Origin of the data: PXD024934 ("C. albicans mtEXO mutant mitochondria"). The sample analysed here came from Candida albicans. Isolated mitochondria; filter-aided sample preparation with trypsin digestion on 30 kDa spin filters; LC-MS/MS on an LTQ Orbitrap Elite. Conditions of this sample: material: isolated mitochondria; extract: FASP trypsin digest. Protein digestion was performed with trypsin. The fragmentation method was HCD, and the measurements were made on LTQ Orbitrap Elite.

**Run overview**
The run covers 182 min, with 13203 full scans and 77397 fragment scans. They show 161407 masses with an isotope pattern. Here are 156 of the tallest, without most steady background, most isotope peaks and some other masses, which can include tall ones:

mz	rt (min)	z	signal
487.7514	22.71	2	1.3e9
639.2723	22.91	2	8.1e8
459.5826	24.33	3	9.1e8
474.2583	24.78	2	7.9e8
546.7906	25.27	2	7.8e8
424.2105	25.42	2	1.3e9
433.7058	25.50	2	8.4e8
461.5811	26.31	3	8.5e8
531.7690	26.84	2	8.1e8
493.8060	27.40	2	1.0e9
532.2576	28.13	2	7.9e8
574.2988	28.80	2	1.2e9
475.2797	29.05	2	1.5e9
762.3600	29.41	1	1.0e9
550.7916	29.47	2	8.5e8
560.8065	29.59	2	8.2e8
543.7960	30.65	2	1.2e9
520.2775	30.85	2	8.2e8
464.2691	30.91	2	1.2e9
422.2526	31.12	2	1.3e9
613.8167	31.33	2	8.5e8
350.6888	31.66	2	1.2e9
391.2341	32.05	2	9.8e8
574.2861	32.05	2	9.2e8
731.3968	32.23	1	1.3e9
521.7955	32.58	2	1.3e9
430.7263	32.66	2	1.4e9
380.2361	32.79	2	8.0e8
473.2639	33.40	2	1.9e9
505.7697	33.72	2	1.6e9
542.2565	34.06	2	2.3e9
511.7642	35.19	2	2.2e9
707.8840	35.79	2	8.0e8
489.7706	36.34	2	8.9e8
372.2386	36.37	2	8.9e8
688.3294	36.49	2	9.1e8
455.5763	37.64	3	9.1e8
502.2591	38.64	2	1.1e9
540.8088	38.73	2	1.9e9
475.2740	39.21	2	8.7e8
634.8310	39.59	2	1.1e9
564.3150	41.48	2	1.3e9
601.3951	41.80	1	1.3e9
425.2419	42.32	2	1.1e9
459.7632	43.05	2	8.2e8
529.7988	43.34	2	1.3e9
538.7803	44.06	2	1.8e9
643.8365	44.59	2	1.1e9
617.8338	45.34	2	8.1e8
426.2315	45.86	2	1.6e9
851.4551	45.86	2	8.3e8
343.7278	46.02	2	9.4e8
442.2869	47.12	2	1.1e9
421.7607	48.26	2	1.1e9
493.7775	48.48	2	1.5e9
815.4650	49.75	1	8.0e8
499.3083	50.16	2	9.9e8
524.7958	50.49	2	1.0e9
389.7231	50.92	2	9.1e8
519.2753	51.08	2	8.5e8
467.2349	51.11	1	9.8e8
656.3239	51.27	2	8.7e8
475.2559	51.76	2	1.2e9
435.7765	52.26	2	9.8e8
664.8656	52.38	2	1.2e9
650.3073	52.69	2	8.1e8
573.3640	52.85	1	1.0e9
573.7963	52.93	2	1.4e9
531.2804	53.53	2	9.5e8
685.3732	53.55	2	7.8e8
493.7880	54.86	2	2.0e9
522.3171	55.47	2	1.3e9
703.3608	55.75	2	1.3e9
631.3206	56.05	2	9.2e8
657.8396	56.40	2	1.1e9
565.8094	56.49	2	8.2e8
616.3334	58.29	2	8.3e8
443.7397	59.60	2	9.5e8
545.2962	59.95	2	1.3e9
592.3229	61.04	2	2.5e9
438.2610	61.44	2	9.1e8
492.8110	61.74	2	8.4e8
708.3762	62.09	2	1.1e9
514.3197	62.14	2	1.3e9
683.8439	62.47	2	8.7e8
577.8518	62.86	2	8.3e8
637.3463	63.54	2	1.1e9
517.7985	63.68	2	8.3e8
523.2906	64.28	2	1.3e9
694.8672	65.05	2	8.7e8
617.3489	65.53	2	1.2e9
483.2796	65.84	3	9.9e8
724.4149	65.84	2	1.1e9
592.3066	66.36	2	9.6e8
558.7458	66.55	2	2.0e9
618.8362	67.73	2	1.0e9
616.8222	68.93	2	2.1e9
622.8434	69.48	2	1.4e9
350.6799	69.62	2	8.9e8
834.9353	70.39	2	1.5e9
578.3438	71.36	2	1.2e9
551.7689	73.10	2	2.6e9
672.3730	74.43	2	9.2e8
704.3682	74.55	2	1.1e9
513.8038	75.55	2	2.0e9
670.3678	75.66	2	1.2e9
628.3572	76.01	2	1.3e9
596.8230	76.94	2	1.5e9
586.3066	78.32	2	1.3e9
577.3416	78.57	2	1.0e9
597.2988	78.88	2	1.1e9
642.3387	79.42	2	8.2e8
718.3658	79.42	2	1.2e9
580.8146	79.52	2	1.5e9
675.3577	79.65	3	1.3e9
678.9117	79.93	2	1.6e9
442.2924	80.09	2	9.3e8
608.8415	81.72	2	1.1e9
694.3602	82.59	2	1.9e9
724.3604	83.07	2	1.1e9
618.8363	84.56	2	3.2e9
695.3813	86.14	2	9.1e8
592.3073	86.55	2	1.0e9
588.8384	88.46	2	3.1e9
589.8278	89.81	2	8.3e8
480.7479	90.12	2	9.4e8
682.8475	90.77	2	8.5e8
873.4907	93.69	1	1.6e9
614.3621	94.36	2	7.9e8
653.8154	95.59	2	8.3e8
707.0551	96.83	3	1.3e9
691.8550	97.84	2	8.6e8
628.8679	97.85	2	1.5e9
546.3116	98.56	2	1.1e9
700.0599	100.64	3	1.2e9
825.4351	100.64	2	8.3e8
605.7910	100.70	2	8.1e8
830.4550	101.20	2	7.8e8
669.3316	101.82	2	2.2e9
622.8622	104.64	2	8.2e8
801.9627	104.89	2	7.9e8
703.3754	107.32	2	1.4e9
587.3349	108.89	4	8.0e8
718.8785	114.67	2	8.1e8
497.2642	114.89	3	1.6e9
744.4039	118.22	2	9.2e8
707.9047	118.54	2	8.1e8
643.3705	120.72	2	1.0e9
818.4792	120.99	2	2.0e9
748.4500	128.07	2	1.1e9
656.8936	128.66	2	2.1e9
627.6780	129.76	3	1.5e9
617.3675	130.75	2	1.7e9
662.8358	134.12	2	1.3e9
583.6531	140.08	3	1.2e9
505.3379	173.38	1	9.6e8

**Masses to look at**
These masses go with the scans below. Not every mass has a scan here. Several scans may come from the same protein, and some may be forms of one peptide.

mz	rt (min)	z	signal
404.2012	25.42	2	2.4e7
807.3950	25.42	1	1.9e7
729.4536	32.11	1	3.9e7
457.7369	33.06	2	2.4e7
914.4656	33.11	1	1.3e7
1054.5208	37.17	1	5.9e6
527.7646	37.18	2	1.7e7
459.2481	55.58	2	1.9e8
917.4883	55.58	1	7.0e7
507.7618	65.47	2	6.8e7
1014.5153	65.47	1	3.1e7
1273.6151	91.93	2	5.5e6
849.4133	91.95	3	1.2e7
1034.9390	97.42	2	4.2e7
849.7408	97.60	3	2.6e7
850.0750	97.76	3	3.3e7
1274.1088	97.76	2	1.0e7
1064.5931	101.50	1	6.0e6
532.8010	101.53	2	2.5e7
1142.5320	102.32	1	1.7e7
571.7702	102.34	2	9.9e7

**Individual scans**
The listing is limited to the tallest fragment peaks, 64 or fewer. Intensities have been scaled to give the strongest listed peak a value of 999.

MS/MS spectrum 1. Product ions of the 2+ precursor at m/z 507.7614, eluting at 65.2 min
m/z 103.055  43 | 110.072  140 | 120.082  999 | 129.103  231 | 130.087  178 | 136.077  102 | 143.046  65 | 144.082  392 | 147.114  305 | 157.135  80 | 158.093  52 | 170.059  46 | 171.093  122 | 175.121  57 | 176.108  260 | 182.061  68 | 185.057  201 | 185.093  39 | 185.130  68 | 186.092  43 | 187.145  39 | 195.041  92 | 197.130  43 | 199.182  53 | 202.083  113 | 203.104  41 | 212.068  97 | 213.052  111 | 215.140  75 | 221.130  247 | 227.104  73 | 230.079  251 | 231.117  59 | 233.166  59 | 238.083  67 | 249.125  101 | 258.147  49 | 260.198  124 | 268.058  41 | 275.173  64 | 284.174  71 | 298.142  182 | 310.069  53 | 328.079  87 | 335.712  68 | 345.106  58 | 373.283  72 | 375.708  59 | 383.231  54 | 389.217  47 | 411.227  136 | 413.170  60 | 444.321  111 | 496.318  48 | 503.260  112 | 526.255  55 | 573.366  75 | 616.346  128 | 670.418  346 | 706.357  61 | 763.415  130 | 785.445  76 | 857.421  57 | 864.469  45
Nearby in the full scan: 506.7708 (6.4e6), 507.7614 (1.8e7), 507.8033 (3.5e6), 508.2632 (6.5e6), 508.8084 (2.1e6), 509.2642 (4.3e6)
Explained peaks: y1 (147.114) | y2 (260.198) | y3 (373.283) | y4 (444.321) | y5 (573.366) | y6 (670.418) | y6(2+) (335.712) | y7 (785.445) | b2 (230.079) | b3 (345.106) | y1-H2O (129.103) | y1-NH3 (130.087) | b2-H2O (212.068) | b2-NH3 (213.052) | b3-NH3 (328.079) | a2 (202.083) | int. PEA (298.142) | int. PEAL (411.227) | int. DPEA (413.170)
Assignment: DNDPEALLK
ID confidence: secure, 99%
Source protein: Pleiotropic ABC efflux transporter of multiple drugs CDR1 (CDR1, Q5ANA3) (or a close relative)
Probable co-eluting peptide: FTFLNNGAK/2 at m/z 506.27, with b2 (249.125) | y3 (275.173) | y4 (389.217) | y5 (503.260) | y6 (616.346) | y7 (763.415) | y8 (864.469)

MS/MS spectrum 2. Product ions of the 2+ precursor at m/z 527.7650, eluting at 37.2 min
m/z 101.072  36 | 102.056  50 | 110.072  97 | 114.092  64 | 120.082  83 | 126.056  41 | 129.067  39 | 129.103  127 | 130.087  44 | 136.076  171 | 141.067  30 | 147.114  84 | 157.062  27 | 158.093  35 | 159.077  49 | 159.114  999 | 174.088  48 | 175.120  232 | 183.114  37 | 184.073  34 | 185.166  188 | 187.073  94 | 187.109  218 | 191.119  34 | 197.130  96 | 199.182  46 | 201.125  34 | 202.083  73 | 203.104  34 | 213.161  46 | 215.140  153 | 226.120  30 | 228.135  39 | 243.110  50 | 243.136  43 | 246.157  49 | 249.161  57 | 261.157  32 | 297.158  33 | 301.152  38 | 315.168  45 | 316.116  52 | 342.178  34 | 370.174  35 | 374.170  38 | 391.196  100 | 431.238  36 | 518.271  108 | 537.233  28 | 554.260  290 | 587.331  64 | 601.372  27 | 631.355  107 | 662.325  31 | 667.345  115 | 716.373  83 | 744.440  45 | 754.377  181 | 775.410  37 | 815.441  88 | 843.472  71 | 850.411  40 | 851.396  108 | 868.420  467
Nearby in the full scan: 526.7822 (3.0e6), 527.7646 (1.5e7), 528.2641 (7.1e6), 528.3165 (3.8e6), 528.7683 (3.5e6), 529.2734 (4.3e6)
Explained peaks: y1 (175.120) | y3 (391.196) | y4 (554.260) | y5 (667.345) | y6 (754.377) | y7 (868.420) | b2 (187.109) | b3 (301.152) | y1-NH3 (158.093) | y3-NH3 (374.170) | y4-NH3 (537.233) | y7-H2O (850.411) | y7-NH3 (851.396) | b4-H2O (370.174) | a2 (159.114) | int. NS-CO (174.088) | int. SL-H2O (183.114) | int. NS-H2O (184.073) | int. SL (201.125) | int. NS (202.083) | int. NSL-H2O (297.158) | int. NSL (315.168) | E immonium (102.056) | Y immonium (136.076)
Assignment: SVNSLYSER
ID confidence: secure, 99%
Source protein: Pleiotropic ABC efflux transporter of multiple drugs CDR1 (CDR1, Q5ANA3)

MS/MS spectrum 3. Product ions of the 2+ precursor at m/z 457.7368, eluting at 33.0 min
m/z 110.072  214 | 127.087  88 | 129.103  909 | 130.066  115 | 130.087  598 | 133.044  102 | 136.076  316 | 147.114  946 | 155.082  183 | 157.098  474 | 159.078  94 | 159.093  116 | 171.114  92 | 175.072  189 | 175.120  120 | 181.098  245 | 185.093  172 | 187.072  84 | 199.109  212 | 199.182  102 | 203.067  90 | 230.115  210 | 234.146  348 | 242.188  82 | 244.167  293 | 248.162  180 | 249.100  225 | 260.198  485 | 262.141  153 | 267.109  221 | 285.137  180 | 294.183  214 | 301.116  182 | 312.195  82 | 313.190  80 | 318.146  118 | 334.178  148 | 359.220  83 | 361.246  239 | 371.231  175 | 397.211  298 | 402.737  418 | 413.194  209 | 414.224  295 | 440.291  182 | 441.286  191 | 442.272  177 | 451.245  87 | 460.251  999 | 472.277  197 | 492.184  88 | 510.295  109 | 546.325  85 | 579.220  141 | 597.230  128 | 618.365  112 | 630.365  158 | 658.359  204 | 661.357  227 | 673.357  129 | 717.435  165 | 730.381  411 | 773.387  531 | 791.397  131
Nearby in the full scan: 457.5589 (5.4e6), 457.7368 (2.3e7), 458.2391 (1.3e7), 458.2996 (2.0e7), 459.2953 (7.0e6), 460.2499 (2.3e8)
Explained peaks: y1 (147.114) | y2 (234.146) | y3 (397.211) | y4 (510.295) | y5 (673.357) | y6 (730.381) | y7(2+) (414.224) | b2 (185.093) | y1-H2O (129.103) | y1-NH3 (130.087) | a2 (157.098) | int. PGY (318.146) | int. GYI (334.178) | Y immonium (136.076)
Assignment: SPGYIYSK
ID confidence: secure, 99%
Source protein: Pleiotropic ABC efflux transporter of multiple drugs CDR1 (CDR1, Q5ANA3) (or a close relative)

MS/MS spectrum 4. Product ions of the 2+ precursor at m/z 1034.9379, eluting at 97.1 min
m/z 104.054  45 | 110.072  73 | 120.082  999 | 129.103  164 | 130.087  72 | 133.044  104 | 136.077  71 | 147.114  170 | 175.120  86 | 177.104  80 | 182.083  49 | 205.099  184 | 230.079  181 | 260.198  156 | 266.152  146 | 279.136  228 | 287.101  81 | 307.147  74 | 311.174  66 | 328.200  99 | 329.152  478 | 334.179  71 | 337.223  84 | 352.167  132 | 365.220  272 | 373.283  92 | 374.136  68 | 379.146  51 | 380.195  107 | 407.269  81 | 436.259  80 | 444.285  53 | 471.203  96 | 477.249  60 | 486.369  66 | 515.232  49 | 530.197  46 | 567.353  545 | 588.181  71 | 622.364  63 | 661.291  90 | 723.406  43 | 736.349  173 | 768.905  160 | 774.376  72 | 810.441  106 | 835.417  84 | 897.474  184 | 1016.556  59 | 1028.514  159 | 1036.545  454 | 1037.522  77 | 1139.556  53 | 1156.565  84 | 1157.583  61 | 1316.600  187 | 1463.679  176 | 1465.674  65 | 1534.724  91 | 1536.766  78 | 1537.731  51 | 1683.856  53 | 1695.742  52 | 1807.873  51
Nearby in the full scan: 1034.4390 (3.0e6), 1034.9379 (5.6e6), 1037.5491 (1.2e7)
Explained peaks: y1 (147.114) | y2 (260.198) | y3 (407.269) | y5 (622.364) | y6 (723.406) | y7 (810.441) | y8 (897.474) | y9 (1028.514) | y10 (1156.565) | y11 (1316.600) | y12 (1463.679) | y13 (1534.724) | b2 (230.079) | b3 (287.101) | b4 (374.136) | y1-H2O (129.103) | y1-NH3 (130.087) | y10-NH3 (1139.556) | b6-NH3 (588.181) | int. C[Carbamidomethyl]AF (379.146) | M immonium (104.054) | F immonium (120.082) | C(cam) immonium (133.044)
Assignment: NDGSC[Carbamidomethyl]AFC[Carbamidomethyl]QMSSTNTFLK with an M+1 precursor
ID confidence: secure, 99%
Source protein: Pleiotropic ABC efflux transporter of multiple drugs CDR1 (CDR1, Q5ANA3)

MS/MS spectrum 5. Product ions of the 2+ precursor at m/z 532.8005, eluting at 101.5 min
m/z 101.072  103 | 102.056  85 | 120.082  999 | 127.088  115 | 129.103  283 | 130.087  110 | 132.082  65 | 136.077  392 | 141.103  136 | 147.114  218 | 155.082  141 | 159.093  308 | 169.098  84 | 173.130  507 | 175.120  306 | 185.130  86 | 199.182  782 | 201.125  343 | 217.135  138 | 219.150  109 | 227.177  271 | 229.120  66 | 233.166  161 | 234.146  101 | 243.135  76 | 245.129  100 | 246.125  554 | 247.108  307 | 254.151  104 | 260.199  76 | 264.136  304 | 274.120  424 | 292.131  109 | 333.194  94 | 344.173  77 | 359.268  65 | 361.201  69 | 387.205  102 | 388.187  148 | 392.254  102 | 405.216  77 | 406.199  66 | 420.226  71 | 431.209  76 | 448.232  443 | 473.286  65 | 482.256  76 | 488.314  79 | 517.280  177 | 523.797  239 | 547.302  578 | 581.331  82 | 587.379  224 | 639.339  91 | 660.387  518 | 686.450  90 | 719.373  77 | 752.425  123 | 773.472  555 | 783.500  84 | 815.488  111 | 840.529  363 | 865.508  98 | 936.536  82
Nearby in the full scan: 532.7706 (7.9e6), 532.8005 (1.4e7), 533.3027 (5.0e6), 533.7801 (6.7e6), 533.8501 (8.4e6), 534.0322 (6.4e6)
Explained peaks: y1 (175.120) | y2 (361.201) | y3 (448.232) | y4 (547.302) | y5 (660.387) | y6 (773.472) | y7 (936.536) | b2 (292.131) | b3 (405.216) | y2-NH3 (344.173) | y3-NH3 (431.209) | b2-H2O (274.120) | b3-H2O (387.205) | b3-NH3 (388.187) | a1 (101.072) | a2 (264.136) | p-H2O(2+) (523.797) | Y immonium (136.077) | W immonium (159.093)
Assignment: QYLLVSWR
ID confidence: secure, 99%
Source protein: Pleiotropic ABC efflux transporter of multiple drugs CDR1 (CDR1, Q5ANA3) (or a close relative)

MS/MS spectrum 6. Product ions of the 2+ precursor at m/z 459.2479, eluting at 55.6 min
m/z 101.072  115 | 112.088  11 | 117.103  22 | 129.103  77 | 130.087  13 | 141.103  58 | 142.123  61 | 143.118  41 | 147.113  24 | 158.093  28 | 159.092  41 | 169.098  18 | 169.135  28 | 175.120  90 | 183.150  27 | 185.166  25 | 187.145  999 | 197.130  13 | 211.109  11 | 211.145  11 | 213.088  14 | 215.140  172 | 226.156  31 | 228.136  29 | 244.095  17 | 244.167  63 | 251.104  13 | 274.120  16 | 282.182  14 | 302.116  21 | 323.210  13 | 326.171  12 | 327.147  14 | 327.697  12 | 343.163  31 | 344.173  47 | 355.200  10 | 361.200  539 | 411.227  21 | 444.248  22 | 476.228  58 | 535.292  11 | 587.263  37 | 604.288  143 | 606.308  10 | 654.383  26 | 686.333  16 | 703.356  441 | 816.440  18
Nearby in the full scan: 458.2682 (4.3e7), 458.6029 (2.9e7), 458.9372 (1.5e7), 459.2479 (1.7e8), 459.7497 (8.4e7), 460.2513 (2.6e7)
Explained peaks: y1 (175.120) | y2 (361.200) | y3 (476.228) | y4 (604.288) | y5 (703.356) | y6 (816.440) | b2 (215.140) | y1-NH3 (158.093) | y2-NH3 (344.173) | y4-NH3 (587.263) | y5-NH3 (686.333) | b2-H2O (197.130) | a2 (187.145) | int. VQ (228.136) | int. QD (244.095) | int. DW-CO (274.120) | int. DW (302.116) | int. VQD (343.163) | Q immonium (101.072) | R-NH3 immonium (112.088) | W immonium (159.092)
Assignment: TIVQDWR
ID confidence: secure, 99%
Source protein: Pleiotropic ABC efflux transporter of multiple drugs CDR1 (CDR1, Q5ANA3) (or a close relative)

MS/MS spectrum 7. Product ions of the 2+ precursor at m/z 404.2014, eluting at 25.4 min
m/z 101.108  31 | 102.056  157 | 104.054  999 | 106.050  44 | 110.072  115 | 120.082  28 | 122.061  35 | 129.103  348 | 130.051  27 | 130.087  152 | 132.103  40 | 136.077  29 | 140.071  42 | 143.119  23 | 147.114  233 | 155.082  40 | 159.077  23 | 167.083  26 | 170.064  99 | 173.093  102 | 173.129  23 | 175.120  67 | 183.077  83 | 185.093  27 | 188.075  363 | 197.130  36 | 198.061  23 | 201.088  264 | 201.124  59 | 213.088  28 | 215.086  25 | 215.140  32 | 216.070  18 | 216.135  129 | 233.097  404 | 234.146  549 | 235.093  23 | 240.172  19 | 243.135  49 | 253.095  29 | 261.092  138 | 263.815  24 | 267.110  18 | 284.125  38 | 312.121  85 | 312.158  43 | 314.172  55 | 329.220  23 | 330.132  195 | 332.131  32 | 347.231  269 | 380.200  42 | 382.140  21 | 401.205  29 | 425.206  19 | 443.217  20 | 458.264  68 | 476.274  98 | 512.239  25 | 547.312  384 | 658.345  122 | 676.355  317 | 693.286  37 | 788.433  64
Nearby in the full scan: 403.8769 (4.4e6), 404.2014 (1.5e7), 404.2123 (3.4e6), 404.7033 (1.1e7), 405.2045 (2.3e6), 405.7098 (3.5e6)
Explained peaks: y1 (147.114) | y2 (234.146) | y3 (347.231) | y4 (476.274) | y5 (547.312) | y6 (676.355) | b2 (261.092) | b3 (332.131) | y1-H2O (129.103) | y1-NH3 (130.087) | y2-H2O (216.135) | y3-H2O (329.220) | y4-H2O (458.264) | y6-H2O (658.345) | a2 (233.097) | int. EA-CO (173.093) | int. LS-CO (173.129) | int. EA-H2O (183.077) | int. EA (201.088) | int. LS (201.124) | int. EL-CO (215.140) | int. EL (243.135) | int. EAE-H2O (312.121) | int. AEL (314.172) | int. EAE (330.132) | int. AELS (401.205) | int. EAEL (443.217) | K immonium (101.108) | E immonium (102.056) | M immonium (104.054)
Assignment: MEAELSK
ID confidence: secure, 99%
Source protein: Pleiotropic ABC efflux transporter of multiple drugs CDR1 (CDR1, Q5ANA3) (or a close relative)

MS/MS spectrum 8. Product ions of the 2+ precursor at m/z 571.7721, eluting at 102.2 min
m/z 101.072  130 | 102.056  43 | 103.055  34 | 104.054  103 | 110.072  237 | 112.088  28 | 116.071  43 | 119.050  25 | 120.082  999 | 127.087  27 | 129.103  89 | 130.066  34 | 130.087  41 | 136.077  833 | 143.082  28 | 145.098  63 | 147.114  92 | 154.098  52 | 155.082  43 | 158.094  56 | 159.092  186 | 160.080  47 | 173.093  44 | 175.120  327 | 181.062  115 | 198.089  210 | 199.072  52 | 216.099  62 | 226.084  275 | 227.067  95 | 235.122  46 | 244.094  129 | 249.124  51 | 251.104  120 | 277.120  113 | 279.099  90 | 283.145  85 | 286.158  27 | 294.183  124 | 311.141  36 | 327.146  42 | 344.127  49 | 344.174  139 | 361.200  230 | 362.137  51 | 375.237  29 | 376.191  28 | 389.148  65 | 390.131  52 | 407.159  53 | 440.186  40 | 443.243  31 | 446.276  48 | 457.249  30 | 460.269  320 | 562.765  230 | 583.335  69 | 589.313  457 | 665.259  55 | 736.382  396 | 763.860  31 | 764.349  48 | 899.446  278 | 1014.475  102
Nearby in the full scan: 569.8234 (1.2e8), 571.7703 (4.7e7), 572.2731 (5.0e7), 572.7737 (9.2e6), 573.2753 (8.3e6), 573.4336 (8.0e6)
Explained peaks: y1 (175.120) | y2 (361.200) | y3 (460.269) | y4 (589.313) | y5 (736.382) | y6 (899.446) | y7 (1014.475) | b2 (244.094) | b3 (407.159) | y1-NH3 (158.094) | y2-NH3 (344.174) | y3-NH3 (443.243) | y4-H2O(2+) (286.158) | b2-H2O (226.084) | b2-NH3 (227.067) | b3-H2O (389.148) | b3-NH3 (390.131) | b5-H2O (665.259) | a1 (101.072) | a2 (216.099) | p-H2O(2+) (562.765) | int. FE-CO (249.124) | int. DY-CO (251.104) | int. FE (277.120) | int. DY (279.099) | int. YF-CO (283.145) | int. YF (311.141) | int. FEV (376.191) | int. YFE (440.186) | E immonium (102.056) | R-NH3 immonium (112.088) | F immonium (120.082) | Y immonium (136.077) | W immonium (159.092)
Assignment: QDYFEVWR
ID confidence: secure, 99%
Source protein: Pleiotropic ABC efflux transporter of multiple drugs CDR1 (CDR1, Q5ANA3) (or a close relative)

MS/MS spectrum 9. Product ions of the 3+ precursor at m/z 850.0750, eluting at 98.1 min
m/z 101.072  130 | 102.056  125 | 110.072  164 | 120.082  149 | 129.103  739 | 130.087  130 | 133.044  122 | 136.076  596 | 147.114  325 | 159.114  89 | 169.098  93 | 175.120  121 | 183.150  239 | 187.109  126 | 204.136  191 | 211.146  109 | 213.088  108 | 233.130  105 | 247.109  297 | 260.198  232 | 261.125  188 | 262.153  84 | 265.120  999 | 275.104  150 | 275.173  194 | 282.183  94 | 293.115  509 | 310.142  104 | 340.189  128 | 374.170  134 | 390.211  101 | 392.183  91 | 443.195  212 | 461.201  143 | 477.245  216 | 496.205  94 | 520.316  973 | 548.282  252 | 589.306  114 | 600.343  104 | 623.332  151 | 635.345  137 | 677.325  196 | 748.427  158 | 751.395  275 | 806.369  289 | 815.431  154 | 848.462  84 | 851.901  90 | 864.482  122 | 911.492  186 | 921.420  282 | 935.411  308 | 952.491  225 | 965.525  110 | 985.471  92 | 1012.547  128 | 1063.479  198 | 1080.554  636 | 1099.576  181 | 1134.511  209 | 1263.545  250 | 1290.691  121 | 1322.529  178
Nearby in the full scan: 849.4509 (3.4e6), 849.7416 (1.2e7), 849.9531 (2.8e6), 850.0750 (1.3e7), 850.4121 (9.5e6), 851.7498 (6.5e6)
Explained peaks: y1 (147.114) | y2 (260.198) | y4 (520.316) | y5 (635.345) | y6 (748.427) | y7 (911.492) | y8 (1012.547) | y9 (1099.576) | y16(2+) (921.420) | y17(2+) (985.471) | b2 (293.115) | b3 (392.183) | y1-H2O (129.103) | y1-NH3 (130.087) | b2-H2O (275.104) | b3-H2O (374.170) | b4-H2O (461.201) | a1 (102.056) | a2 (265.120) | int. VS-CO (159.114) | int. VS-H2O (169.098) | int. VS (187.109) | int. PN[Deamidated] (213.088) | int. PY-CO (233.130) | int. PY (261.125) | int. PPN[Deamidated] (310.142) | int. PPN[Deamidated]GE (496.205) | C(cam) immonium (133.044) | Y immonium (136.076)
Assignment: EYVSVKPPN[Deamidated]GESC[Carbamidomethyl]STYLDPYIK with an M+1 precursor
ID confidence: probable, 90%
Source protein: Pleiotropic ABC efflux transporter of multiple drugs CDR1 (CDR1, Q5ANA3)

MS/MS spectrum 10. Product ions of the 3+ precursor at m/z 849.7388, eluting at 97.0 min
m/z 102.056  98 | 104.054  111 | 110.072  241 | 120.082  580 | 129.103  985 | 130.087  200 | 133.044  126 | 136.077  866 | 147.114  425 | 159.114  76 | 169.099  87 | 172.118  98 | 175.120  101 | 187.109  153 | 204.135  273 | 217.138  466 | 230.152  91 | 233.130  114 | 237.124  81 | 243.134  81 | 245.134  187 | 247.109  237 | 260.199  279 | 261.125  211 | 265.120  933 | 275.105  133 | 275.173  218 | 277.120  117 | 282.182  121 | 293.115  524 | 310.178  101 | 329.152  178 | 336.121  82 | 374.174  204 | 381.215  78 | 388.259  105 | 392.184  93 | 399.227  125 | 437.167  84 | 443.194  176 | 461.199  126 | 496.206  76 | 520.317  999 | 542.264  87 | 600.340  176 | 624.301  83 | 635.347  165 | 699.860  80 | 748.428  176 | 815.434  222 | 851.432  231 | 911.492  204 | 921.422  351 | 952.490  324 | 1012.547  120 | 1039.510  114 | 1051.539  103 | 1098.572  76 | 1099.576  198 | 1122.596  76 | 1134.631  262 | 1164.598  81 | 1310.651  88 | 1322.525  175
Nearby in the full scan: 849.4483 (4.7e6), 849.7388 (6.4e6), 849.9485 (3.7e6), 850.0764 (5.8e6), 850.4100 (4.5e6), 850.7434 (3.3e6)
Explained peaks: y1 (147.114) | y2 (260.199) | y4 (520.317) | y5 (635.347) | y6 (748.428) | y7 (911.492) | y8 (1012.547) | y9 (1099.576) | y16(2+) (921.422) | b2 (293.115) | b3 (392.184) | y1-H2O (129.103) | y1-NH3 (130.087) | b2-H2O (275.105) | b3-H2O (374.174) | a1 (102.056) | a2 (265.120) | int. VS-CO (159.114) | int. VS-H2O (169.099) | int. VS (187.109) | int. PY-CO (233.130) | int. PY (261.125) | int. PPN[Deamidated]GE (496.206) | C(cam) immonium (133.044) | Y immonium (136.077)
Assignment: EYVSVKPPN[Deamidated]GESC[Carbamidomethyl]STYLDPYIK
ID confidence: probable, 90%
Source protein: Pleiotropic ABC efflux transporter of multiple drugs CDR1 (CDR1, Q5ANA3)

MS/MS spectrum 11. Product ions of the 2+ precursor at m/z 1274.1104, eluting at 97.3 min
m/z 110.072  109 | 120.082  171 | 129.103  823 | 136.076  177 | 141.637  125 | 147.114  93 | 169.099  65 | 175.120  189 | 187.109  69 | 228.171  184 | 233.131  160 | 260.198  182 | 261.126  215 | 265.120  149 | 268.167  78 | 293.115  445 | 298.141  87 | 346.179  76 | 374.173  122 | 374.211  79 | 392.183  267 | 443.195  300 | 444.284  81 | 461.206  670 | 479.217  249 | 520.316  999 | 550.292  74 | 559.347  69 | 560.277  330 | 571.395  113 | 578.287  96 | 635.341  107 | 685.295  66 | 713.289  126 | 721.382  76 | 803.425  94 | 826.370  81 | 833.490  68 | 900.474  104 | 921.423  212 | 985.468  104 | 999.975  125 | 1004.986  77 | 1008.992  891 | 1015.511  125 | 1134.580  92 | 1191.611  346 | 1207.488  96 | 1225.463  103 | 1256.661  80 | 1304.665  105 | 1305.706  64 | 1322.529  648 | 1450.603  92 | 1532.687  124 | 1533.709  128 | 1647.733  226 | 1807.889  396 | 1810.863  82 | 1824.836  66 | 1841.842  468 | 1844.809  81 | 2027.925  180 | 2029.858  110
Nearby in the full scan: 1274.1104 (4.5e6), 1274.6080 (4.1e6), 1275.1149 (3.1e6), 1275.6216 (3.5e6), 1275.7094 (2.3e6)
Same neutral mass as scan 10, in a different charge state and at about the same time. Recurring here: that scan's b2, b3, y1, y2, y4, y5 and y16(2+).
Explained peaks: y1 (147.114) | y2 (260.198) | y4 (520.316) | y5 (635.341) | y13 (1532.687) | y14 (1647.733) | y16 (1841.842) | y16(2+) (921.423) | y17(2+) (985.468) | b2 (293.115) | b3 (392.183) | b4 (479.217) | b5 (578.287) | b7 (803.425) | b8 (900.474) | b9 (1015.511) | b18 (2027.925) | y1-H2O (129.103) | y16-NH3 (1824.836) | b3-H2O (374.173) | b4-H2O (461.206) | b5-H2O (560.277) | a2 (265.120) | a5 (550.292) | int. VS-H2O (169.099) | int. VS (187.109) | int. VK (228.171) | int. PY-CO (233.131) | int. PY (261.126) | int. PYI (374.211) | Y immonium (136.076)
Assignment: EYVSVKPPN[Deamidated]GESC[Carbamidomethyl]STYLDPYIK
ID confidence: secure, 98%
Source protein: Pleiotropic ABC efflux transporter of multiple drugs CDR1 (CDR1, Q5ANA3)

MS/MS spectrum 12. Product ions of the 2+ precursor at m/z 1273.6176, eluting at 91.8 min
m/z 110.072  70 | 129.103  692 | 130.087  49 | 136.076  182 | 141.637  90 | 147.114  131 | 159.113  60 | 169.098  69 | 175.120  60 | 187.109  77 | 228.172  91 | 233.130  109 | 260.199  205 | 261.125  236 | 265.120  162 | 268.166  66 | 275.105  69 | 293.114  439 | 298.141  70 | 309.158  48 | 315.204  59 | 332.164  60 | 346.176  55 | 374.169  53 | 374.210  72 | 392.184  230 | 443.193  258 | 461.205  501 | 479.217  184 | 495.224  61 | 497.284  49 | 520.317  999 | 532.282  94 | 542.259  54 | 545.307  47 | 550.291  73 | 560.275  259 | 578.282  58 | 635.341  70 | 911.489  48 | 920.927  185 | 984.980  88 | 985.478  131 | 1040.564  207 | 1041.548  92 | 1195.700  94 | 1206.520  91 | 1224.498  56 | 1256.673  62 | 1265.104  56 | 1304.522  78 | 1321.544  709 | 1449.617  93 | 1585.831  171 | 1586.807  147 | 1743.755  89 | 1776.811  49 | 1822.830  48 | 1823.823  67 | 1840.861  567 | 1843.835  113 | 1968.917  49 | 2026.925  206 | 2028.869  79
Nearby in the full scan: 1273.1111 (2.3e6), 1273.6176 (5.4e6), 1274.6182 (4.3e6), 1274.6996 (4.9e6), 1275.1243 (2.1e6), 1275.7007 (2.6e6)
Compared with scan 10, this peptide measures about 0.97 Da lighter. Shared peaks include that scan's b2, b3, y1, y2, y4, y5 and y7. Shifted by that mass, divided by the ion's charge: that scan's y16(2+) to 920.927.
Explained peaks: y1 (147.114) | y2 (260.199) | y4 (520.317) | y5 (635.341) | y7 (911.489) | y16 (1840.861) | y16(2+) (920.927) | y17 (1968.917) | y17(2+) (984.980) | b2 (293.114) | b3 (392.184) | b4 (479.217) | b5 (578.282) | b18 (2026.925) | y1-H2O (129.103) | y1-NH3 (130.087) | y16-H2O (1822.830) | y16-NH3 (1823.823) | b2-H2O (275.105) | b3-H2O (374.169) | b4-H2O (461.205) | b5-H2O (560.275) | a2 (265.120) | a5 (550.291) | p-NH3(2+) (1265.104) | int. VS-CO (159.113) | int. VS-H2O (169.098) | int. VS (187.109) | int. VK (228.172) | int. PY-CO (233.130) | int. PY (261.125) | int. PPN (309.158) | int. SVK (315.204) | int. PYI (374.210) | int. PPNGE (495.224) | Y immonium (136.076) | y17(2+) 13C (985.478)
Assignment: EYVSVKPPNGESC[Carbamidomethyl]STYLDPYIK
ID confidence: secure, 99%
Source protein: Pleiotropic ABC efflux transporter of multiple drugs CDR1 (CDR1, Q5ANA3)

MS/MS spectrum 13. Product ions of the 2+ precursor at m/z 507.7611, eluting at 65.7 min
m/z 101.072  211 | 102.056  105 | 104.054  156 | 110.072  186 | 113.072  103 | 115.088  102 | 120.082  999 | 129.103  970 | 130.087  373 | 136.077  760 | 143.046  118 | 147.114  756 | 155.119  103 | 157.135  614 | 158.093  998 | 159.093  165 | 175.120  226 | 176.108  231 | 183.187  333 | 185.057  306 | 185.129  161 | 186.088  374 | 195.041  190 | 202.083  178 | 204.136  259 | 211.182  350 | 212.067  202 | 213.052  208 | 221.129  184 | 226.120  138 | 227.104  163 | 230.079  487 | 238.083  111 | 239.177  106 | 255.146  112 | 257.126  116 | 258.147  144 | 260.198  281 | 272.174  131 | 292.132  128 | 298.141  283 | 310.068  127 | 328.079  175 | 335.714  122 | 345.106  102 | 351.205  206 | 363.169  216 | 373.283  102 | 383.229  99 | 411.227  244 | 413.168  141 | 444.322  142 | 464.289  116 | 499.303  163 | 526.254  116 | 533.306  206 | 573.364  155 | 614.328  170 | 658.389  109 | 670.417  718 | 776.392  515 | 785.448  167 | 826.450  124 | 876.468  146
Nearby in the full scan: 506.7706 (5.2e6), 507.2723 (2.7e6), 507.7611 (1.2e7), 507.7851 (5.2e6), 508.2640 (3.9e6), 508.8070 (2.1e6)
The same precursor as scan 1. The peaks in common include that scan's y1, y2, y3, y4, y5, y6, y6(2+) and y7.
Explained peaks: y1 (147.114) | y2 (260.198) | y3 (373.283) | y4 (444.322) | y5 (573.364) | y6 (670.417) | y6(2+) (335.714) | y7 (785.448) | b2 (230.079) | b3 (345.106) | y1-H2O (129.103) | y1-NH3 (130.087) | b2-H2O (212.067) | b2-NH3 (213.052) | b3-NH3 (328.079) | a2 (202.083) | int. PEA (298.141) | int. PEAL (411.227) | int. DPEA (413.168) | E immonium (102.056)
Assignment: DNDPEALLK
ID confidence: secure, 99%
Source protein: Pleiotropic ABC efflux transporter of multiple drugs CDR1 (CDR1, Q5ANA3) (or a close relative)

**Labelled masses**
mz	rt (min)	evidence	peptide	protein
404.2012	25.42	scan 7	MEAELSK	CDR1 (or a close relative)
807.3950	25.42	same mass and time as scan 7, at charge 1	MEAELSK	CDR1 (or a close relative)
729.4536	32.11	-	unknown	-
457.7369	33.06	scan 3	SPGYIYSK	CDR1 (or a close relative)
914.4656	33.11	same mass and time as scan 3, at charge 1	SPGYIYSK	CDR1 (or a close relative)
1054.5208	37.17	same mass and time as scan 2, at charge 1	SVNSLYSER	CDR1
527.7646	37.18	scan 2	SVNSLYSER	CDR1
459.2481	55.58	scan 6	TIVQDWR	CDR1 (or a close relative)
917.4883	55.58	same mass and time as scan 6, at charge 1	TIVQDWR	CDR1 (or a close relative)
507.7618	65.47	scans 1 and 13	DNDPEALLK	CDR1 (or a close relative)
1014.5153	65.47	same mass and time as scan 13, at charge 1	DNDPEALLK	CDR1 (or a close relative)
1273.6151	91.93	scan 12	EYVSVKPPNGESC[Carbamidomethyl]STYLDPYIK	CDR1
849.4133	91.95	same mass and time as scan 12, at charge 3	EYVSVKPPNGESC[Carbamidomethyl]STYLDPYIK	CDR1
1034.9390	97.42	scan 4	NDGSC[Carbamidomethyl]AFC[Carbamidomethyl]QMSSTNTFLK with an M+1 precursor	CDR1
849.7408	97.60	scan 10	EYVSVKPPN[Deamidated]GESC[Carbamidomethyl]STYLDPYIK	CDR1
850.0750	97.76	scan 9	EYVSVKPPN[Deamidated]GESC[Carbamidomethyl]STYLDPYIK with an M+1 precursor	CDR1
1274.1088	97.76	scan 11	EYVSVKPPN[Deamidated]GESC[Carbamidomethyl]STYLDPYIK	CDR1
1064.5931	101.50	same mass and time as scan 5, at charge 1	QYLLVSWR	CDR1 (or a close relative)
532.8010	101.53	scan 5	QYLLVSWR	CDR1 (or a close relative)
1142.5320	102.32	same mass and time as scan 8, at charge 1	QDYFEVWR	CDR1 (or a close relative)
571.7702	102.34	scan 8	QDYFEVWR	CDR1 (or a close relative)

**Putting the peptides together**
- Scans 1, 2, 3, 4, 5, 6, 7, 8, 9, 10, 11, 12 and 13: 9 peptides of Pleiotropic ABC efflux transporter of multiple drugs CDR1 (CDR1, Q5ANA3). These scans cover residues 1130-1137, 1152-1158, 1162-1170, 1178-1200, 1406-1427 and 1437-1463 of its 1501 residues. 6 of the peptides could also come from a close relative.